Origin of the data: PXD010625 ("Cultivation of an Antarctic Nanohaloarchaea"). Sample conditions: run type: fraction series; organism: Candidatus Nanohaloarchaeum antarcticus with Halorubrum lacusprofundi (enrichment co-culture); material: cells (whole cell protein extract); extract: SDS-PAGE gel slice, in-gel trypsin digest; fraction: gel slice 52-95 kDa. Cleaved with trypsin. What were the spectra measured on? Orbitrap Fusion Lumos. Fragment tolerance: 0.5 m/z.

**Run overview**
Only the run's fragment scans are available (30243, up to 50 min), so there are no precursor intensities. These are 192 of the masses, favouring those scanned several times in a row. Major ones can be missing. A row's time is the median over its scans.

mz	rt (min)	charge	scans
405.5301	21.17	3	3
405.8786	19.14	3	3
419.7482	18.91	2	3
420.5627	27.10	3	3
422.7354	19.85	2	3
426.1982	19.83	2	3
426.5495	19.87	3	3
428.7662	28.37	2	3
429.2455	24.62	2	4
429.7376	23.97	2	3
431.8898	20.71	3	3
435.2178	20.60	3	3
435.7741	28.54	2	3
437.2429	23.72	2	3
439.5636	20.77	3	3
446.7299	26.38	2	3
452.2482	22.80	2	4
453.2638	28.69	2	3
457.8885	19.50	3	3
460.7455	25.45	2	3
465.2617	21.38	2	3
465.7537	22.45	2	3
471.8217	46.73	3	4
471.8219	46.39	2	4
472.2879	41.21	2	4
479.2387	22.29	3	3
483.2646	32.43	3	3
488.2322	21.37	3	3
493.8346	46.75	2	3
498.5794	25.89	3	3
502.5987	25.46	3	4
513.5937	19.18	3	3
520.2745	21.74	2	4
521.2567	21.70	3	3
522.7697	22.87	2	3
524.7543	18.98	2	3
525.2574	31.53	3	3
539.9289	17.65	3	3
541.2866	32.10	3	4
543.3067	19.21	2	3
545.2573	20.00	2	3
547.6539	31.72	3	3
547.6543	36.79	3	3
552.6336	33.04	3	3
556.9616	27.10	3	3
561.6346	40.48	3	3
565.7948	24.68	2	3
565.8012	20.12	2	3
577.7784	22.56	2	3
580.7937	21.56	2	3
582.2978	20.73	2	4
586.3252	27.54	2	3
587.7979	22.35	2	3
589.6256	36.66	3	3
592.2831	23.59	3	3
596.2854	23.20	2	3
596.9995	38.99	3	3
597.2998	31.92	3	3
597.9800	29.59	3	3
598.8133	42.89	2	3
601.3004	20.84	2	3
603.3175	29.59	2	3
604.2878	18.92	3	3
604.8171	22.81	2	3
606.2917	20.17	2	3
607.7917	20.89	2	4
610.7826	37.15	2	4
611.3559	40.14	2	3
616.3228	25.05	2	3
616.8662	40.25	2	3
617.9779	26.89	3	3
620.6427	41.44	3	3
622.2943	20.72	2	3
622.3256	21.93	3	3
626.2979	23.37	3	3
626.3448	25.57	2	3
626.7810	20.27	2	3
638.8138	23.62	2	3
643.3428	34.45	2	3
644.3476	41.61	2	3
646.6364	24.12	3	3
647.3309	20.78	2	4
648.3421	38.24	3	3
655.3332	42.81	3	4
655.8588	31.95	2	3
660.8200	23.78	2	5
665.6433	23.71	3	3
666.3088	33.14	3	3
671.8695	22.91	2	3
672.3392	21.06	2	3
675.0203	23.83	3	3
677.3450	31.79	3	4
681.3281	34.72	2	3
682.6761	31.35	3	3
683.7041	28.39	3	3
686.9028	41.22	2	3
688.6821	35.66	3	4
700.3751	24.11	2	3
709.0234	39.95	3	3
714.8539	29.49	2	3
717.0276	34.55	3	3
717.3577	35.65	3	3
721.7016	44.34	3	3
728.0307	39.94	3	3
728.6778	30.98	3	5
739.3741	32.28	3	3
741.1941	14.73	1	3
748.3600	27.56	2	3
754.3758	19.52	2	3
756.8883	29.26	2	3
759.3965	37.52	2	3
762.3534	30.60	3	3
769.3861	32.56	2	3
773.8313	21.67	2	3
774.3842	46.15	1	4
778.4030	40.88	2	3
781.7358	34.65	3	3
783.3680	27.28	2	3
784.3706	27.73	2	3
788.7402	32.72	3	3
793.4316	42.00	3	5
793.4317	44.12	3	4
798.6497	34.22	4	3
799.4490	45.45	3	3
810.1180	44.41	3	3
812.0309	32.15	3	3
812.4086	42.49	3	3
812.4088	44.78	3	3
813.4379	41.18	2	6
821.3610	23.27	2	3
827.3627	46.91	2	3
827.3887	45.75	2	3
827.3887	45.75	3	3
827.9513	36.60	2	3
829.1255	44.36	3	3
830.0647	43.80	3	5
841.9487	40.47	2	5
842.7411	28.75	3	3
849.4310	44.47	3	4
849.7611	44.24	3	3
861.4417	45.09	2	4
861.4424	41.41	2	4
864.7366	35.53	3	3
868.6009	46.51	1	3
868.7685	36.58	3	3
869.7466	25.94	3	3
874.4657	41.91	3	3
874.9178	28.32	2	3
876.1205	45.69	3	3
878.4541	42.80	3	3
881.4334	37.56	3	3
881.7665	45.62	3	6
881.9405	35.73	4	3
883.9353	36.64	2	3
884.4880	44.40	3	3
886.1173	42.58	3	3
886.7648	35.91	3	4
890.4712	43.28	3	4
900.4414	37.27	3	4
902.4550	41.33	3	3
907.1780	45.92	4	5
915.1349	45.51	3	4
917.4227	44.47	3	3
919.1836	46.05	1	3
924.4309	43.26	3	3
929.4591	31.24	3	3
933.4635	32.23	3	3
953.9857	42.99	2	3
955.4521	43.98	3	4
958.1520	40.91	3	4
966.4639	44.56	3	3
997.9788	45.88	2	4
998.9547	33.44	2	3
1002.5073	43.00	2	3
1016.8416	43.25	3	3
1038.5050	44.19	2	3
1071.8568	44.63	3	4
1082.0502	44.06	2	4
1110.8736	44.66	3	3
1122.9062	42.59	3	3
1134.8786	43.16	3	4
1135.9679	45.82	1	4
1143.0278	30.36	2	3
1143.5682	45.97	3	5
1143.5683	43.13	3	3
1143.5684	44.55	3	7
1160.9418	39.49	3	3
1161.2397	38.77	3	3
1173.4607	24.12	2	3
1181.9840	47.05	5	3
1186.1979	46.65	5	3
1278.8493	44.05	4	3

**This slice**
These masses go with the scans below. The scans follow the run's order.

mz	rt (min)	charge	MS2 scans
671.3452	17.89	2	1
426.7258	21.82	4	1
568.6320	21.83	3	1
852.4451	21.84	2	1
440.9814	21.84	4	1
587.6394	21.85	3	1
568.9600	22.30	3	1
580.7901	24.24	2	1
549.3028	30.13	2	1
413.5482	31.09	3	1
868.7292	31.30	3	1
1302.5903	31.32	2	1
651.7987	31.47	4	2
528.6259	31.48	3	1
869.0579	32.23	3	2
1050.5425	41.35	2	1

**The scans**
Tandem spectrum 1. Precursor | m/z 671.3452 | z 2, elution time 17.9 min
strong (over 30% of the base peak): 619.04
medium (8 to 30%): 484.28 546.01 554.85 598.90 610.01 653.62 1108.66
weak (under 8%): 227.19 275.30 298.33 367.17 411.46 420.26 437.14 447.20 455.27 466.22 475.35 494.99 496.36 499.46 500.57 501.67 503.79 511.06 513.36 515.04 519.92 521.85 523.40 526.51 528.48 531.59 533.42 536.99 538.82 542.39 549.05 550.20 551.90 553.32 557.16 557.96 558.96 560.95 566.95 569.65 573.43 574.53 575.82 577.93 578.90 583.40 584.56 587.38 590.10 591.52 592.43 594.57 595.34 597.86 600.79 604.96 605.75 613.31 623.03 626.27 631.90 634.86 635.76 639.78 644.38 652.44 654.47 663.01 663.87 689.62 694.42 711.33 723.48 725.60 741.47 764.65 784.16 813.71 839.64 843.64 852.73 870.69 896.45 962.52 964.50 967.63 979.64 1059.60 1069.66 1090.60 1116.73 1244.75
Peaks accounted for: none made
Proposed sequence: no reliable match

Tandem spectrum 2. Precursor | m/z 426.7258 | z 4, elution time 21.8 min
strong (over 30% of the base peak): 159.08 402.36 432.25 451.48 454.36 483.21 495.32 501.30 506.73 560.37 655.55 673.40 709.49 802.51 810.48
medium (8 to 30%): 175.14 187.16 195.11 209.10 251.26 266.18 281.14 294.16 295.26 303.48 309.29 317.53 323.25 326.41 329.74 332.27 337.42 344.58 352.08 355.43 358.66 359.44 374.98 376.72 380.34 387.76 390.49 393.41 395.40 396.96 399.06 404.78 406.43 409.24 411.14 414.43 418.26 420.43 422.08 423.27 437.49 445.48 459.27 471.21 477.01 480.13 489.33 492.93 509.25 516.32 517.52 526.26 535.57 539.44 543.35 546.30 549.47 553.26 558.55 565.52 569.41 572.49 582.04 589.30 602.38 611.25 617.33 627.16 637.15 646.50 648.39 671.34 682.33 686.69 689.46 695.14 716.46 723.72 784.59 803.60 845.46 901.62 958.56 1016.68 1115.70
Peaks accounted for: 432.25 = y4, 560.37 = y5 +K, 673.40 = y6 +L, 802.51 = y7 +E, 901.62 = y8 +V, 451.48 = y8++, 1115.70 = y10 +VD, 558.55 = y10++, 627.16 = y11++ +H, 655.55 = y12++ +G, 483.21 = y13+++ +H, 506.73 = y14+++ +A, 187.16 = b2 +SV, 589.30 = b6, 402.36 = b8++ +VD, 516.32 = b10++ +VE, 637.15 = b12++ +LK, 543.35 = y5-NH3, 159.08 = a2, 803.60 = y7 13C
Proposed sequence: SVAHGHVDVELKGNNK (very high)

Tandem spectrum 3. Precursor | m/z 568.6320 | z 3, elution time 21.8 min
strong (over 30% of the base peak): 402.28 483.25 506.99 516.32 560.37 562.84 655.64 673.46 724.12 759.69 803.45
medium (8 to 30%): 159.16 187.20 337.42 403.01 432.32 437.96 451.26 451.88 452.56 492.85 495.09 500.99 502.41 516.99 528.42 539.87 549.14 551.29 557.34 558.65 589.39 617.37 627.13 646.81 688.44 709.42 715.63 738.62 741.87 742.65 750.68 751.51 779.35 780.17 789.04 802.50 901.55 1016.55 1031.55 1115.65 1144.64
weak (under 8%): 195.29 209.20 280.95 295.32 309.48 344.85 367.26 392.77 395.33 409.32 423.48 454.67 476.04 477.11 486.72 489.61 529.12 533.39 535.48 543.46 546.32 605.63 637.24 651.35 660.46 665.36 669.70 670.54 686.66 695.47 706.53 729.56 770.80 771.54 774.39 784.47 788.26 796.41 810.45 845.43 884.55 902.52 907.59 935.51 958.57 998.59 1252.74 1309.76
Same neutral mass as scan 2, at another charge and at about the same time. Shared peaks include scan 2's y8, y8++, y10, y10++, y11++, y12++, y13+++ and y14+++.
Peaks accounted for: 432.32 = y4, 560.37 = y5 +K, 673.46 = y6 +L, 337.42 = y6++, 802.50 = y7 +E, 901.55 = y8 +V, 451.26 = y8++, 1016.55 = y9 +D, 1115.65 = y10 +V, 558.65 = y10++, 1252.74 = y11 +H, 627.13 = y11++, 1309.76 = y12 +G, 655.64 = y12++, 724.12 = y13++ +H, 483.25 = y13+++, 759.69 = y14++ +A, 506.99 = y14+++, 539.87 = y15+++ +V, 187.20 = b2 +SV, 395.33 = b4 +AH, 589.39 = b6 +GH, 688.44 = b7 +V, 803.45 = b8 +D, 402.28 = b8++, 1031.55 = b10 +VE, 516.32 = b10++, 1144.64 = b11 +L, 665.36 = b13++ +KG, 779.35 = b15++ +NN, 784.47 = y7-H2O, 998.59 = y9-H2O, 750.68 = y14-H2O++, 159.16 = a2, 660.46 = a7, 562.84 = precursor-H2O+++
Proposed sequence: SVAHGHVDVELKGNNK (very high)

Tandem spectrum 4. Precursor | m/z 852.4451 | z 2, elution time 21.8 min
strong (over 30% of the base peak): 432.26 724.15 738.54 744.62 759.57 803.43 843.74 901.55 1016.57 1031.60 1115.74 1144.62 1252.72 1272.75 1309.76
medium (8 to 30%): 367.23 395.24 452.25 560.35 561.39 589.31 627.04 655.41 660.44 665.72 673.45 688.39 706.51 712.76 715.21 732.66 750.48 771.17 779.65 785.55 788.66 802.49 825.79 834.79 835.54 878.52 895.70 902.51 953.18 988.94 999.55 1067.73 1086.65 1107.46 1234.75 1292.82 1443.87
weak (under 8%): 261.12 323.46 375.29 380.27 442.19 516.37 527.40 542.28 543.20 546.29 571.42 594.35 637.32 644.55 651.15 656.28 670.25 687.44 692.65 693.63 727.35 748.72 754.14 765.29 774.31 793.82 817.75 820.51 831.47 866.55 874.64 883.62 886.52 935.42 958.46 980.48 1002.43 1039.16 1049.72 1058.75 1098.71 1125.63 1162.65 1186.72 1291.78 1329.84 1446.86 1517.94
Same neutral mass as scan 3, in a different charge state and at about the same time. Recurring here: that scan's y8, y9, y10, y11, y11++, y12, y13++ and y14++.
Peaks accounted for: 261.12 = y2 +NK, 375.29 = y3 +N, 432.26 = y4 +G, 560.35 = y5 +K, 673.45 = y6 +L, 802.49 = y7 +E, 901.55 = y8 +V, 1016.57 = y9 +D, 1115.74 = y10 +V, 1252.72 = y11 +H, 627.04 = y11++, 1309.76 = y12 +G, 1446.86 = y13 +H, 724.15 = y13++, 1517.94 = y14 +A, 759.57 = y14++, 395.24 = b4, 452.25 = b5 +G, 589.31 = b6 +H, 688.39 = b7 +V, 803.43 = b8 +D, 902.51 = b9 +V, 1031.60 = b10 +E, 1144.62 = b11 +L, 1272.75 = b12 +K, 1329.84 = b13 +G, 1443.87 = b14 +N, 779.65 = b15++ +N, 542.28 = y5-H2O, 883.62 = y8-H2O, 999.55 = y9-NH3, 1098.71 = y10-NH3, 1234.75 = y11-H2O, 1291.78 = y12-H2O, 750.48 = y14-H2O++, 571.42 = b6-H2O, 367.23 = a4, 660.44 = a7, 655.41 = y6-H2O or y12++, 785.55 = y7-NH3 or b8-H2O, 843.74 = precursor-H2O++, 561.39 = y5 13C
Proposed sequence: SVAHGHVDVELKGNNK (very high)

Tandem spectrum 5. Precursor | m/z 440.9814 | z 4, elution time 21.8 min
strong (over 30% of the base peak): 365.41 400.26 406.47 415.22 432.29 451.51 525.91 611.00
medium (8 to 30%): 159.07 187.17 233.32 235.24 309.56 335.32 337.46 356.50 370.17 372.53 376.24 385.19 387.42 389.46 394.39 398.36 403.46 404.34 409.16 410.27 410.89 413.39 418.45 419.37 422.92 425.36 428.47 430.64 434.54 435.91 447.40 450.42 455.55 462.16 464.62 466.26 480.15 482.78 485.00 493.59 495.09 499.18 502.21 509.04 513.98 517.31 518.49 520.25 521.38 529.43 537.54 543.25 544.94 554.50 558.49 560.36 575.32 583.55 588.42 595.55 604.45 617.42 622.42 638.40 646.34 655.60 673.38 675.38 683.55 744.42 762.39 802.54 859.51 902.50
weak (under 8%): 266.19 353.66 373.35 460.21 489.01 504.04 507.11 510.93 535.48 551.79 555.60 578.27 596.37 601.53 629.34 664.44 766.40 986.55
Peaks accounted for: 432.29 = y4, 560.36 = y5 +K, 673.38 = y6 +L, 802.54 = y7 +E, 451.51 = y8++ +V, 509.04 = y9++ +D, 558.49 = y10++ +V, 655.60 = y11++ +H[Carbamidomethyl], 525.91 = y14+++ +AHG, 187.17 = b2 +SV, 646.34 = b6, 430.64 = b8++ +VD, 480.15 = b9++ +V, 544.94 = b10++ +E, 601.53 = b11++ +L, 415.22 = y4-NH3, 159.07 = a2
Proposed sequence: SVAHGH[Carbamidomethyl]VDVELKGNNK (low); alternatively SVAH[Carbamidomethyl]GHVDVELKGNNK (very low)
Same sequence; the site is what is uncertain.

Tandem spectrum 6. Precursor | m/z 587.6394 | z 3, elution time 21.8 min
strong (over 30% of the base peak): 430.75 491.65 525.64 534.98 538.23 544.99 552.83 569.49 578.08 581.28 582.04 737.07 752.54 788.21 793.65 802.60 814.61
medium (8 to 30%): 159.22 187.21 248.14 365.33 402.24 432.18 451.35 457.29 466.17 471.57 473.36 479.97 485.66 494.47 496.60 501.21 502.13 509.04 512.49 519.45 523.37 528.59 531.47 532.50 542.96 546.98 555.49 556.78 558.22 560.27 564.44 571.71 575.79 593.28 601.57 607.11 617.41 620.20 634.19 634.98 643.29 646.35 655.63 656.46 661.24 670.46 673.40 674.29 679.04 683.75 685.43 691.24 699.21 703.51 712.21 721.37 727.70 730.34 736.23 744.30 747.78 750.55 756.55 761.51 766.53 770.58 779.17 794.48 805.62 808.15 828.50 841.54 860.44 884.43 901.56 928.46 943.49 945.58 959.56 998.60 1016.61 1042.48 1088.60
Peaks accounted for: 432.18 = y4, 560.27 = y5 +K, 673.40 = y6 +L, 802.60 = y7 +E, 901.56 = y8 +V, 451.35 = y8++, 1016.61 = y9 +D, 509.04 = y9++, 558.22 = y10++ +V, 655.63 = y11++ +H[Carbamidomethyl], 752.54 = y13++ +HG, 788.21 = y14++ +A, 525.64 = y14+++, 187.21 = b2 +SV, 646.35 = b6, 860.44 = b8 +VD, 430.75 = b8++, 959.56 = b9 +V, 1088.60 = b10 +E, 544.99 = b10++, 601.57 = b11++ +L, 808.15 = b15++, 582.04 = precursor-H2O+++, 674.29 = y6 13C
Proposed sequence: SVAHGH[Carbamidomethyl]VDVELKGNNK (low); alternatively SVAH[Carbamidomethyl]GHVDVELKGNNK (very low)
Same sequence; the site is what is uncertain.

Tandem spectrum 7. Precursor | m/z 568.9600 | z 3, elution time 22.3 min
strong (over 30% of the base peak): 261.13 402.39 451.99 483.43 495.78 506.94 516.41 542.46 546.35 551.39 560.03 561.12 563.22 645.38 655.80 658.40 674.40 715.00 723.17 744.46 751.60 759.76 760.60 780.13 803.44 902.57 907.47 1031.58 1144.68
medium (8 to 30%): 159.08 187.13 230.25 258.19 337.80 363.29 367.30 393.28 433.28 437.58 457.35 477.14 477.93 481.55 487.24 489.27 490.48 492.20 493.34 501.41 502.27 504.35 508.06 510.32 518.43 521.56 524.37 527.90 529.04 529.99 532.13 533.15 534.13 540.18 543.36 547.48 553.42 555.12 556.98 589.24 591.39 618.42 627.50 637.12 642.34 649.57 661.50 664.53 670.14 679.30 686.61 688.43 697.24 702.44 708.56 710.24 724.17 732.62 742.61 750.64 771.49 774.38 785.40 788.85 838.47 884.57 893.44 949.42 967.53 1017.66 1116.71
Compared with scan 4, the neutral mass is about 0.98 Da heavier. Recurring here: scan 4's b6, b7, b10, b11, b15++, y2, y11++ and y14++.
Peaks accounted for: 261.13 = y2 +NK, 433.28 = y4 +GN[Deamidated], 674.40 = y6 +LK, 1017.66 = y9 +DVE, 1116.71 = y10 +V, 627.50 = y11++ +H, 655.80 = y12++ +G, 483.43 = y13+++ +H, 759.76 = y14++ +A, 187.13 = b2 +SV, 258.19 = b3 +A, 589.24 = b6 +HGH, 688.43 = b7 +V, 402.39 = b8++ +D, 1031.58 = b10 +VE, 516.41 = b10++, 1144.68 = b11 +L, 637.12 = b12++ +K, 723.17 = b14++ +GN[Deamidated], 780.13 = b15++ +N, 159.08 = a2, 230.25 = a3, 451.99 = y8++ or b9++, 785.40 = y7-H2O or b8-H2O, 803.44 = y7 or b8, 902.57 = y8 or b9, 563.22 = precursor-H2O+++
Proposed sequence: SVAHGHVDVELKGN[Deamidated]NK (high)

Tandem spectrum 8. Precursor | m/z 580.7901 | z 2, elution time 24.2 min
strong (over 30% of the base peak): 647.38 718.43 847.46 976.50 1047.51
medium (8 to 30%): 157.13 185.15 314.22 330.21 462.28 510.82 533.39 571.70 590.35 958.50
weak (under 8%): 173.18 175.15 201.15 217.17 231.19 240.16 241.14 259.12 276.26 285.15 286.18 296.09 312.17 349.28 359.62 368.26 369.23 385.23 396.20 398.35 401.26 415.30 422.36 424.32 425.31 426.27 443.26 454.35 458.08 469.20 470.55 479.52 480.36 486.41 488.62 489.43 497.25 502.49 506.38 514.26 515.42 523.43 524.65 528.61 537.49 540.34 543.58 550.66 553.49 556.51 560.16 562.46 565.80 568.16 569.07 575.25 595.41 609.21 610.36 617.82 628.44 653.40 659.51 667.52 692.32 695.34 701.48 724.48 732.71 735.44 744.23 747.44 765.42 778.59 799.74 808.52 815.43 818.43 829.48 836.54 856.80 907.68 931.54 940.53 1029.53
Peaks accounted for: 175.15 = y1 +R, 462.28 = y3 +TW, 533.39 = y4 +A, 590.35 = y5 +G, 718.43 = y6 +Q, 847.46 = y7 +E, 976.50 = y8 +E, 185.15 = b2 +AL, 314.22 = b3 +E, 443.26 = b4 +E, 628.44 = b6 +QG, 829.48 = y7-H2O, 425.31 = b4-H2O, 286.18 = a3, 157.13 = a2 or y1-H2O, 958.50 = y8-H2O or a9, 571.70 = precursor-H2O++
Proposed sequence: ALEEQGATWR (very high)

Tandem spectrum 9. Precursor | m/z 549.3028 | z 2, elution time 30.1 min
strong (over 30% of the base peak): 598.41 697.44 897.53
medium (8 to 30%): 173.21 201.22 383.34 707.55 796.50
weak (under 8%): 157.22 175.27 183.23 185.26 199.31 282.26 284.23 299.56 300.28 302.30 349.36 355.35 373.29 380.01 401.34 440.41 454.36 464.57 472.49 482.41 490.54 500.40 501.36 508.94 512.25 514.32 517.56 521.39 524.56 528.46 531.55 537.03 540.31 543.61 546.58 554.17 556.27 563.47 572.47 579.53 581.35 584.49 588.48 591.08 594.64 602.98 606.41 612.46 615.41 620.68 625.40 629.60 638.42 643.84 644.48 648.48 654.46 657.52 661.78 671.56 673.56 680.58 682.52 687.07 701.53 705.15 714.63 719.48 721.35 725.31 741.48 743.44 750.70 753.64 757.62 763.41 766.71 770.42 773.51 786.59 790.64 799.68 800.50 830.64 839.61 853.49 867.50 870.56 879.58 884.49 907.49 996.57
Peaks accounted for: 598.41 = y4, 697.44 = y5 +V, 349.36 = y5++, 796.50 = y6 +V, 897.53 = y7 +T, 201.22 = b2 +TV, 302.30 = b3 +T, 401.34 = b4 +V, 581.35 = y4-NH3, 284.23 = b3-H2O, 383.34 = b4-H2O, 482.41 = b5-H2O, 173.21 = a2
Proposed sequence: TVTVVPYYR (very high)

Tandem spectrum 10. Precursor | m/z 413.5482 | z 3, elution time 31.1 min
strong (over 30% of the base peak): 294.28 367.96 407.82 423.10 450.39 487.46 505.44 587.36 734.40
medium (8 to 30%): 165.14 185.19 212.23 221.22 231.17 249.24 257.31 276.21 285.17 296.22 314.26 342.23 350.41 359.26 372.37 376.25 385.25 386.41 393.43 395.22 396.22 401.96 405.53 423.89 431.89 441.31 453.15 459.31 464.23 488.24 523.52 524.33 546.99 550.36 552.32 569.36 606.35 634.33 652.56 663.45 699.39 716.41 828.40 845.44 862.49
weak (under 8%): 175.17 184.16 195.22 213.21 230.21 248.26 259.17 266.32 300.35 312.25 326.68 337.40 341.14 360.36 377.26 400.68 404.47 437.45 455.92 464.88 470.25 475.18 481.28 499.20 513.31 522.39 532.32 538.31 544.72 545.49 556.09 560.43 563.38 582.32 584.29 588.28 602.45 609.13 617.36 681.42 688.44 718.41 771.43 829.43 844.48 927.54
Peaks accounted for: 294.28 = y2 +FK, 393.43 = y3 +V, 450.39 = y4 +G, 587.36 = y5 +H, 734.40 = y6 +F, 367.96 = y6++, 862.49 = y7 +Q, 431.89 = y7++, 505.44 = y8++ +F, 230.21 = b2 +QT, 326.68 = b5++ +FQF, 395.22 = b6++ +H, 276.21 = y2-H2O, 376.25 = y3-NH3, 845.44 = y7-NH3, 634.33 = b5-H2O, 771.43 = b6-H2O, 386.41 = b6-H2O++, 828.40 = b7-H2O, 927.54 = b8-H2O, 546.99 = b9++ or y9-H2O++, 407.82 = precursor-H2O+++, 588.28 = y5 13C
Proposed sequence: QTFQFHGVFK (very high)

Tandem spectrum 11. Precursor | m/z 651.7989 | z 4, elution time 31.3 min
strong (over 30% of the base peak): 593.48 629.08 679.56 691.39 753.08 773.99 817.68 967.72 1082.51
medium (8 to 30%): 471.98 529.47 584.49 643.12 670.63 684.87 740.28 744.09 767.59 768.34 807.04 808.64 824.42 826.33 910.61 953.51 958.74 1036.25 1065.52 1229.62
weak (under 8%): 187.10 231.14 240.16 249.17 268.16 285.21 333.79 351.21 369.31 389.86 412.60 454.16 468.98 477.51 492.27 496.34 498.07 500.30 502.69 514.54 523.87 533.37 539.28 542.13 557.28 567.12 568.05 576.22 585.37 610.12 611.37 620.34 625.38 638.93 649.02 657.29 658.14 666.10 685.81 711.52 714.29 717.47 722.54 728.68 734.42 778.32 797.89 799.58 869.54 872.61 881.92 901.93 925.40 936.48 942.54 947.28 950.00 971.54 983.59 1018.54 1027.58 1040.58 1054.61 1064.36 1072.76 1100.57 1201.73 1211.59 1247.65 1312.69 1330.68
Peaks accounted for: 942.54 = y7, 471.98 = y7++, 529.47 = y8++ +D, 593.48 = y9++ +Q, 629.08 = y10++ +A, 679.56 = y11++ +T, 753.08 = y12++ +F, 817.68 = y13++ +E, 881.92 = y14++ +E, 910.61 = y15++ +G, 967.72 = y16++ +N, 1036.25 = y17++ +H, 691.39 = y17+++, 740.28 = y18+++ +F, 773.99 = y19+++ +T, 807.04 = y20+++ +V, 187.10 = b2 +EG, 971.54 = b9, 1247.65 = b11 +EF, 744.09 = y12-H2O++, 808.64 = y13-H2O++, 824.42 = b8-H2O, 953.51 = b9-H2O, 1082.51 = b10-H2O, 958.74 = y16-H2O++ or y16-NH3++
Proposed sequence: EGVTFHNGEEFTAQDFEATYRR (very high)

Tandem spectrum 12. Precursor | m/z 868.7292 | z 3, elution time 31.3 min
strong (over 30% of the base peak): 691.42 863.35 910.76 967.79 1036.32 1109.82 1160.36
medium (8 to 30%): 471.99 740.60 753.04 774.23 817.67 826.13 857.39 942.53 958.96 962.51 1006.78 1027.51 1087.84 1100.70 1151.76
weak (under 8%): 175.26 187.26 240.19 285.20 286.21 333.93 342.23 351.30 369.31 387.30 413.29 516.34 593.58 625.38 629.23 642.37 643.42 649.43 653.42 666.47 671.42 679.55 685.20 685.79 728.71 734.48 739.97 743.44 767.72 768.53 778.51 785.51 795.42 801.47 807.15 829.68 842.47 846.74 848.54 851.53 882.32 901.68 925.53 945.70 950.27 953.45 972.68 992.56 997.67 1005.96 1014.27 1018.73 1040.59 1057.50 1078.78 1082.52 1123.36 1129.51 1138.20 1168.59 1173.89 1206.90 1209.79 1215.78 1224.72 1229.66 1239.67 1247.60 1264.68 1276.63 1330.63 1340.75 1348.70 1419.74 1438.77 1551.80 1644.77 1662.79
The same neutral mass as scan 11, at another charge and at about the same time. The peaks in common include that scan's y7++, y11++, y12++, y13++, y15++, y16++, y17++ and y17+++.
Peaks accounted for: 175.26 = y1 +R, 666.47 = y5, 795.42 = y6 +E, 942.53 = y7 +F, 471.99 = y7++, 1057.50 = y8 +D, 679.55 = y11++ +TAQ, 753.04 = y12++ +F, 817.67 = y13++ +E, 910.76 = y15++ +GE, 967.79 = y16++ +N, 1036.32 = y17++ +H, 691.42 = y17+++, 1109.82 = y18++ +F, 1160.36 = y19++ +T, 1209.79 = y20++ +V, 826.13 = y21+++ +G, 187.26 = b2 +EG, 286.21 = b3 +V, 387.30 = b4 +T, 671.42 = b6 +FH, 785.51 = b7 +N, 842.47 = b8 +G, 1247.60 = b11 +EEF, 1348.70 = b12 +T, 1419.74 = b13 +A, 1662.79 = b15 +QD, 1215.78 = b21++, 649.43 = y5-NH3, 778.51 = y6-NH3, 925.53 = y7-NH3, 1040.59 = y8-NH3, 1168.59 = y9-NH3, 1239.67 = y10-NH3, 369.31 = b4-H2O, 516.34 = b5-H2O, 653.42 = b6-H2O, 953.45 = b9-H2O, 1082.52 = b10-H2O, 1100.70 = b10 or y18-H2O++
Proposed sequence: EGVTFHNGEEFTAQDFEATYRR (very high)

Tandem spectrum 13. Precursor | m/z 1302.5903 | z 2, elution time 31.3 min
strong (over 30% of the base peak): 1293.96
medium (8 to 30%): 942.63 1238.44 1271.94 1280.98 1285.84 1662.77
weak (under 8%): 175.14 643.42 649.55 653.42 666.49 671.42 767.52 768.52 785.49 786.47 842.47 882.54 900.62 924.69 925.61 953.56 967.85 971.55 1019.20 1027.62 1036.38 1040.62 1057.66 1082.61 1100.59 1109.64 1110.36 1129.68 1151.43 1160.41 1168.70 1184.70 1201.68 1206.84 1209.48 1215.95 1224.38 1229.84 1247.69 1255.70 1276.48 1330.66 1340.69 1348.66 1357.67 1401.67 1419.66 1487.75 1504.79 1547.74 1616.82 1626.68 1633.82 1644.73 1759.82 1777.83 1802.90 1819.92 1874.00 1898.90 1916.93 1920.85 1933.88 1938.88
The same neutral mass as scan 12, at another charge and at about the same time. Recurring here: scan 12's b11, b12, b15, y1, y5, y7, y8 and y19++.
Peaks accounted for: 175.14 = y1 +R, 666.49 = y5, 942.63 = y7 +FE, 1057.66 = y8 +D, 1504.79 = y12, 1633.82 = y13 +E, 1160.41 = y19++, 1238.44 = y21++ +GV, 671.42 = b6, 785.49 = b7 +N, 842.47 = b8 +G, 971.55 = b9 +E, 1100.59 = b10 +E, 1247.69 = b11 +F, 1348.66 = b12 +T, 1547.74 = b14 +AQ, 1662.77 = b15 +D, 1938.88 = b17 +FE, 925.61 = y7-NH3, 1040.62 = y8-NH3, 1487.75 = y12-NH3, 1616.82 = y13-NH3, 1802.90 = y15-NH3, 1916.93 = y16-NH3, 653.42 = b6-H2O, 768.52 = b7-NH3, 953.56 = b9-H2O, 1082.61 = b10-H2O, 1330.66 = b12-H2O, 1644.73 = b15-H2O, 1293.96 = precursor-H2O++, 786.47 = b7 13C
Proposed sequence: EGVTFHNGEEFTAQDFEATYRR (very high)

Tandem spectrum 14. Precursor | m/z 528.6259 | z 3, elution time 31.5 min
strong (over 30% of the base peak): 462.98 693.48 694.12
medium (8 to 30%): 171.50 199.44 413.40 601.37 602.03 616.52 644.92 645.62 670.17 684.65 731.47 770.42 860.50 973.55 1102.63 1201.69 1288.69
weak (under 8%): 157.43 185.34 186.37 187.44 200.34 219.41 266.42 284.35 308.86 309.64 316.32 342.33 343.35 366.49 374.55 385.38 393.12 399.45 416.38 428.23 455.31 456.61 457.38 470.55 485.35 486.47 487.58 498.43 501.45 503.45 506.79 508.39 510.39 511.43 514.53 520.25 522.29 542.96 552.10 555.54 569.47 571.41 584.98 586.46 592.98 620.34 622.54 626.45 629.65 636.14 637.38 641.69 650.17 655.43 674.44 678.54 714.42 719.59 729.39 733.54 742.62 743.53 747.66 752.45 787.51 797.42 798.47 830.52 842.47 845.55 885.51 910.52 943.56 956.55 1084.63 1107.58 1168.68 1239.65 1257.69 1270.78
Peaks accounted for: 503.45 = y4, 616.52 = y5 +I, 308.86 = y5++, 731.47 = y6 +D, 860.50 = y7 +E, 973.55 = y8 +L, 1102.63 = y9 +E, 1201.69 = y10 +V, 601.37 = y10++, 1288.69 = y11 +S, 644.92 = y11++, 693.48 = y12++ +P, 462.98 = y12+++, 719.59 = b13++, 485.35 = y4-H2O, 842.47 = y7-H2O, 1084.63 = y9-H2O
Proposed sequence: VVPSVELEDIERAK (very high)

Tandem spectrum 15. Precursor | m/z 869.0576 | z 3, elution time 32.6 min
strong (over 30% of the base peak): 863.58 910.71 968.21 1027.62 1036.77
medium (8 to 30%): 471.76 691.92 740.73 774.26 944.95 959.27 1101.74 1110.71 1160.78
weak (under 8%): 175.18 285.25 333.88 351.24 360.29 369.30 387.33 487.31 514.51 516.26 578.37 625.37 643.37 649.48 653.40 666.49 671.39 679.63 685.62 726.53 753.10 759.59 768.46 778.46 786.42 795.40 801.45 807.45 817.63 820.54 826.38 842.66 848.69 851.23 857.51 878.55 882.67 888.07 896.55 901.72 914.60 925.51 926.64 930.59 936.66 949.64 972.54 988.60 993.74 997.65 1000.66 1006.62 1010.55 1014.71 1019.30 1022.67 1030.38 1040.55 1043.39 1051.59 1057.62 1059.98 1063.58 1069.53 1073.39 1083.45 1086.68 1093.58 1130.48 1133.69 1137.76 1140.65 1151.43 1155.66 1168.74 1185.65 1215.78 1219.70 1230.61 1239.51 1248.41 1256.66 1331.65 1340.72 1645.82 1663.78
Relative to scan 11, this peptide measures about 0.98 Da heavier. Recurring here: scan 11's y7++, y12++, y13++, y15++, y16++, y18+++ and y19+++.
Peaks accounted for: 175.18 = y1 +R, 795.40 = y6, 471.76 = y7++ +F, 1057.62 = y8 +D, 1185.65 = y9 +Q, 1256.66 = y10 +A, 753.10 = y12++ +FT, 817.63 = y13++ +E, 910.71 = y15++ +GE, 968.21 = y16++ +N[Deamidated], 1036.77 = y17++ +H, 740.73 = y18+++ +F, 1160.78 = y19++ +T, 774.26 = y19+++, 387.33 = b4, 671.39 = b6 +FH, 786.42 = b7 +N[Deamidated], 972.54 = b9 +GE, 1248.41 = b11 +EF, 1663.78 = b15, 1027.62 = y17-H2O++, 516.26 = b5-H2O, 653.40 = b6-H2O, 1083.45 = b10-H2O, 959.27 = y16-H2O++ or y16-NH3++
Proposed sequence: EGVTFHN[Deamidated]GEEFTAQDFEATYRR (very high)

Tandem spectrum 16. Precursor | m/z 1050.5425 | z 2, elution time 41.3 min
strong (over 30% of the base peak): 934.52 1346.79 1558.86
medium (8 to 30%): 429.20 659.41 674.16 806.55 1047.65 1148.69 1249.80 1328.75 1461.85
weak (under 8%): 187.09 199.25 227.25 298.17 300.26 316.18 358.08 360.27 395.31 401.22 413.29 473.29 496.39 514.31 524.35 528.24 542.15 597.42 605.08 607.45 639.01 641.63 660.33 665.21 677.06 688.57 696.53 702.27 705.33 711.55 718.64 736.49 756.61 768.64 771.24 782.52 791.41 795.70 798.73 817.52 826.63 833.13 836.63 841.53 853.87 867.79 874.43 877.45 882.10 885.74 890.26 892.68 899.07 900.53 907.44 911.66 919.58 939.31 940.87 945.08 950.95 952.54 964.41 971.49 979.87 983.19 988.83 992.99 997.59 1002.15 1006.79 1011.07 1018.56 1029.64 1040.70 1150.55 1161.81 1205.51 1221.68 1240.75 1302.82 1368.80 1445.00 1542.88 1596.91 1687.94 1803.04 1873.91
Peaks accounted for: 360.27 = y3 +ANR, 473.29 = y4 +L, 659.41 = y5 +W, 806.55 = y6 +F, 877.45 = y7 +A, 934.52 = y8 +G, 1047.65 = y9 +L, 1148.69 = y10 +T, 1249.80 = y11 +T, 1346.79 = y12 +P, 674.16 = y12++, 1461.85 = y13 +D, 1558.86 = y14 +P, 1687.94 = y15 +E, 1803.04 = y16 +D, 1873.91 = y17 +A, 227.25 = b2 +IL, 413.29 = b4 +AD, 952.54 = b9, 1029.64 = y9-H2O, 1328.75 = y12-H2O, 395.31 = b4-H2O, 736.49 = b7-H2O, 199.25 = a2, 514.31 = a5, 660.33 = y5 13C
Proposed sequence: ILADEPDPTTLGAFWLANR (very high)

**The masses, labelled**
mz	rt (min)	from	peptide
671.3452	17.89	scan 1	not assigned
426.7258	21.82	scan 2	SVAHGHVDVELKGNNK
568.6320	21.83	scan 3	SVAHGHVDVELKGNNK
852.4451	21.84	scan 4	SVAHGHVDVELKGNNK
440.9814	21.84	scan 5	SVAHGH[Carbamidomethyl]VDVELKGNNK (only a guess)
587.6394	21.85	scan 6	SVAHGH[Carbamidomethyl]VDVELKGNNK (only a guess)
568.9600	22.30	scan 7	SVAHGHVDVELKGN[Deamidated]NK
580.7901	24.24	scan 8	ALEEQGATWR
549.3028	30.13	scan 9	TVTVVPYYR
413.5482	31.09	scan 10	QTFQFHGVFK
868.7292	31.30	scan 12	EGVTFHNGEEFTAQDFEATYRR
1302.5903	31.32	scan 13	EGVTFHNGEEFTAQDFEATYRR
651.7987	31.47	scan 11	EGVTFHNGEEFTAQDFEATYRR
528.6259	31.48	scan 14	VVPSVELEDIERAK
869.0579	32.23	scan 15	EGVTFHN[Deamidated]GEEFTAQDFEATYRR
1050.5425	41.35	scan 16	ILADEPDPTTLGAFWLANR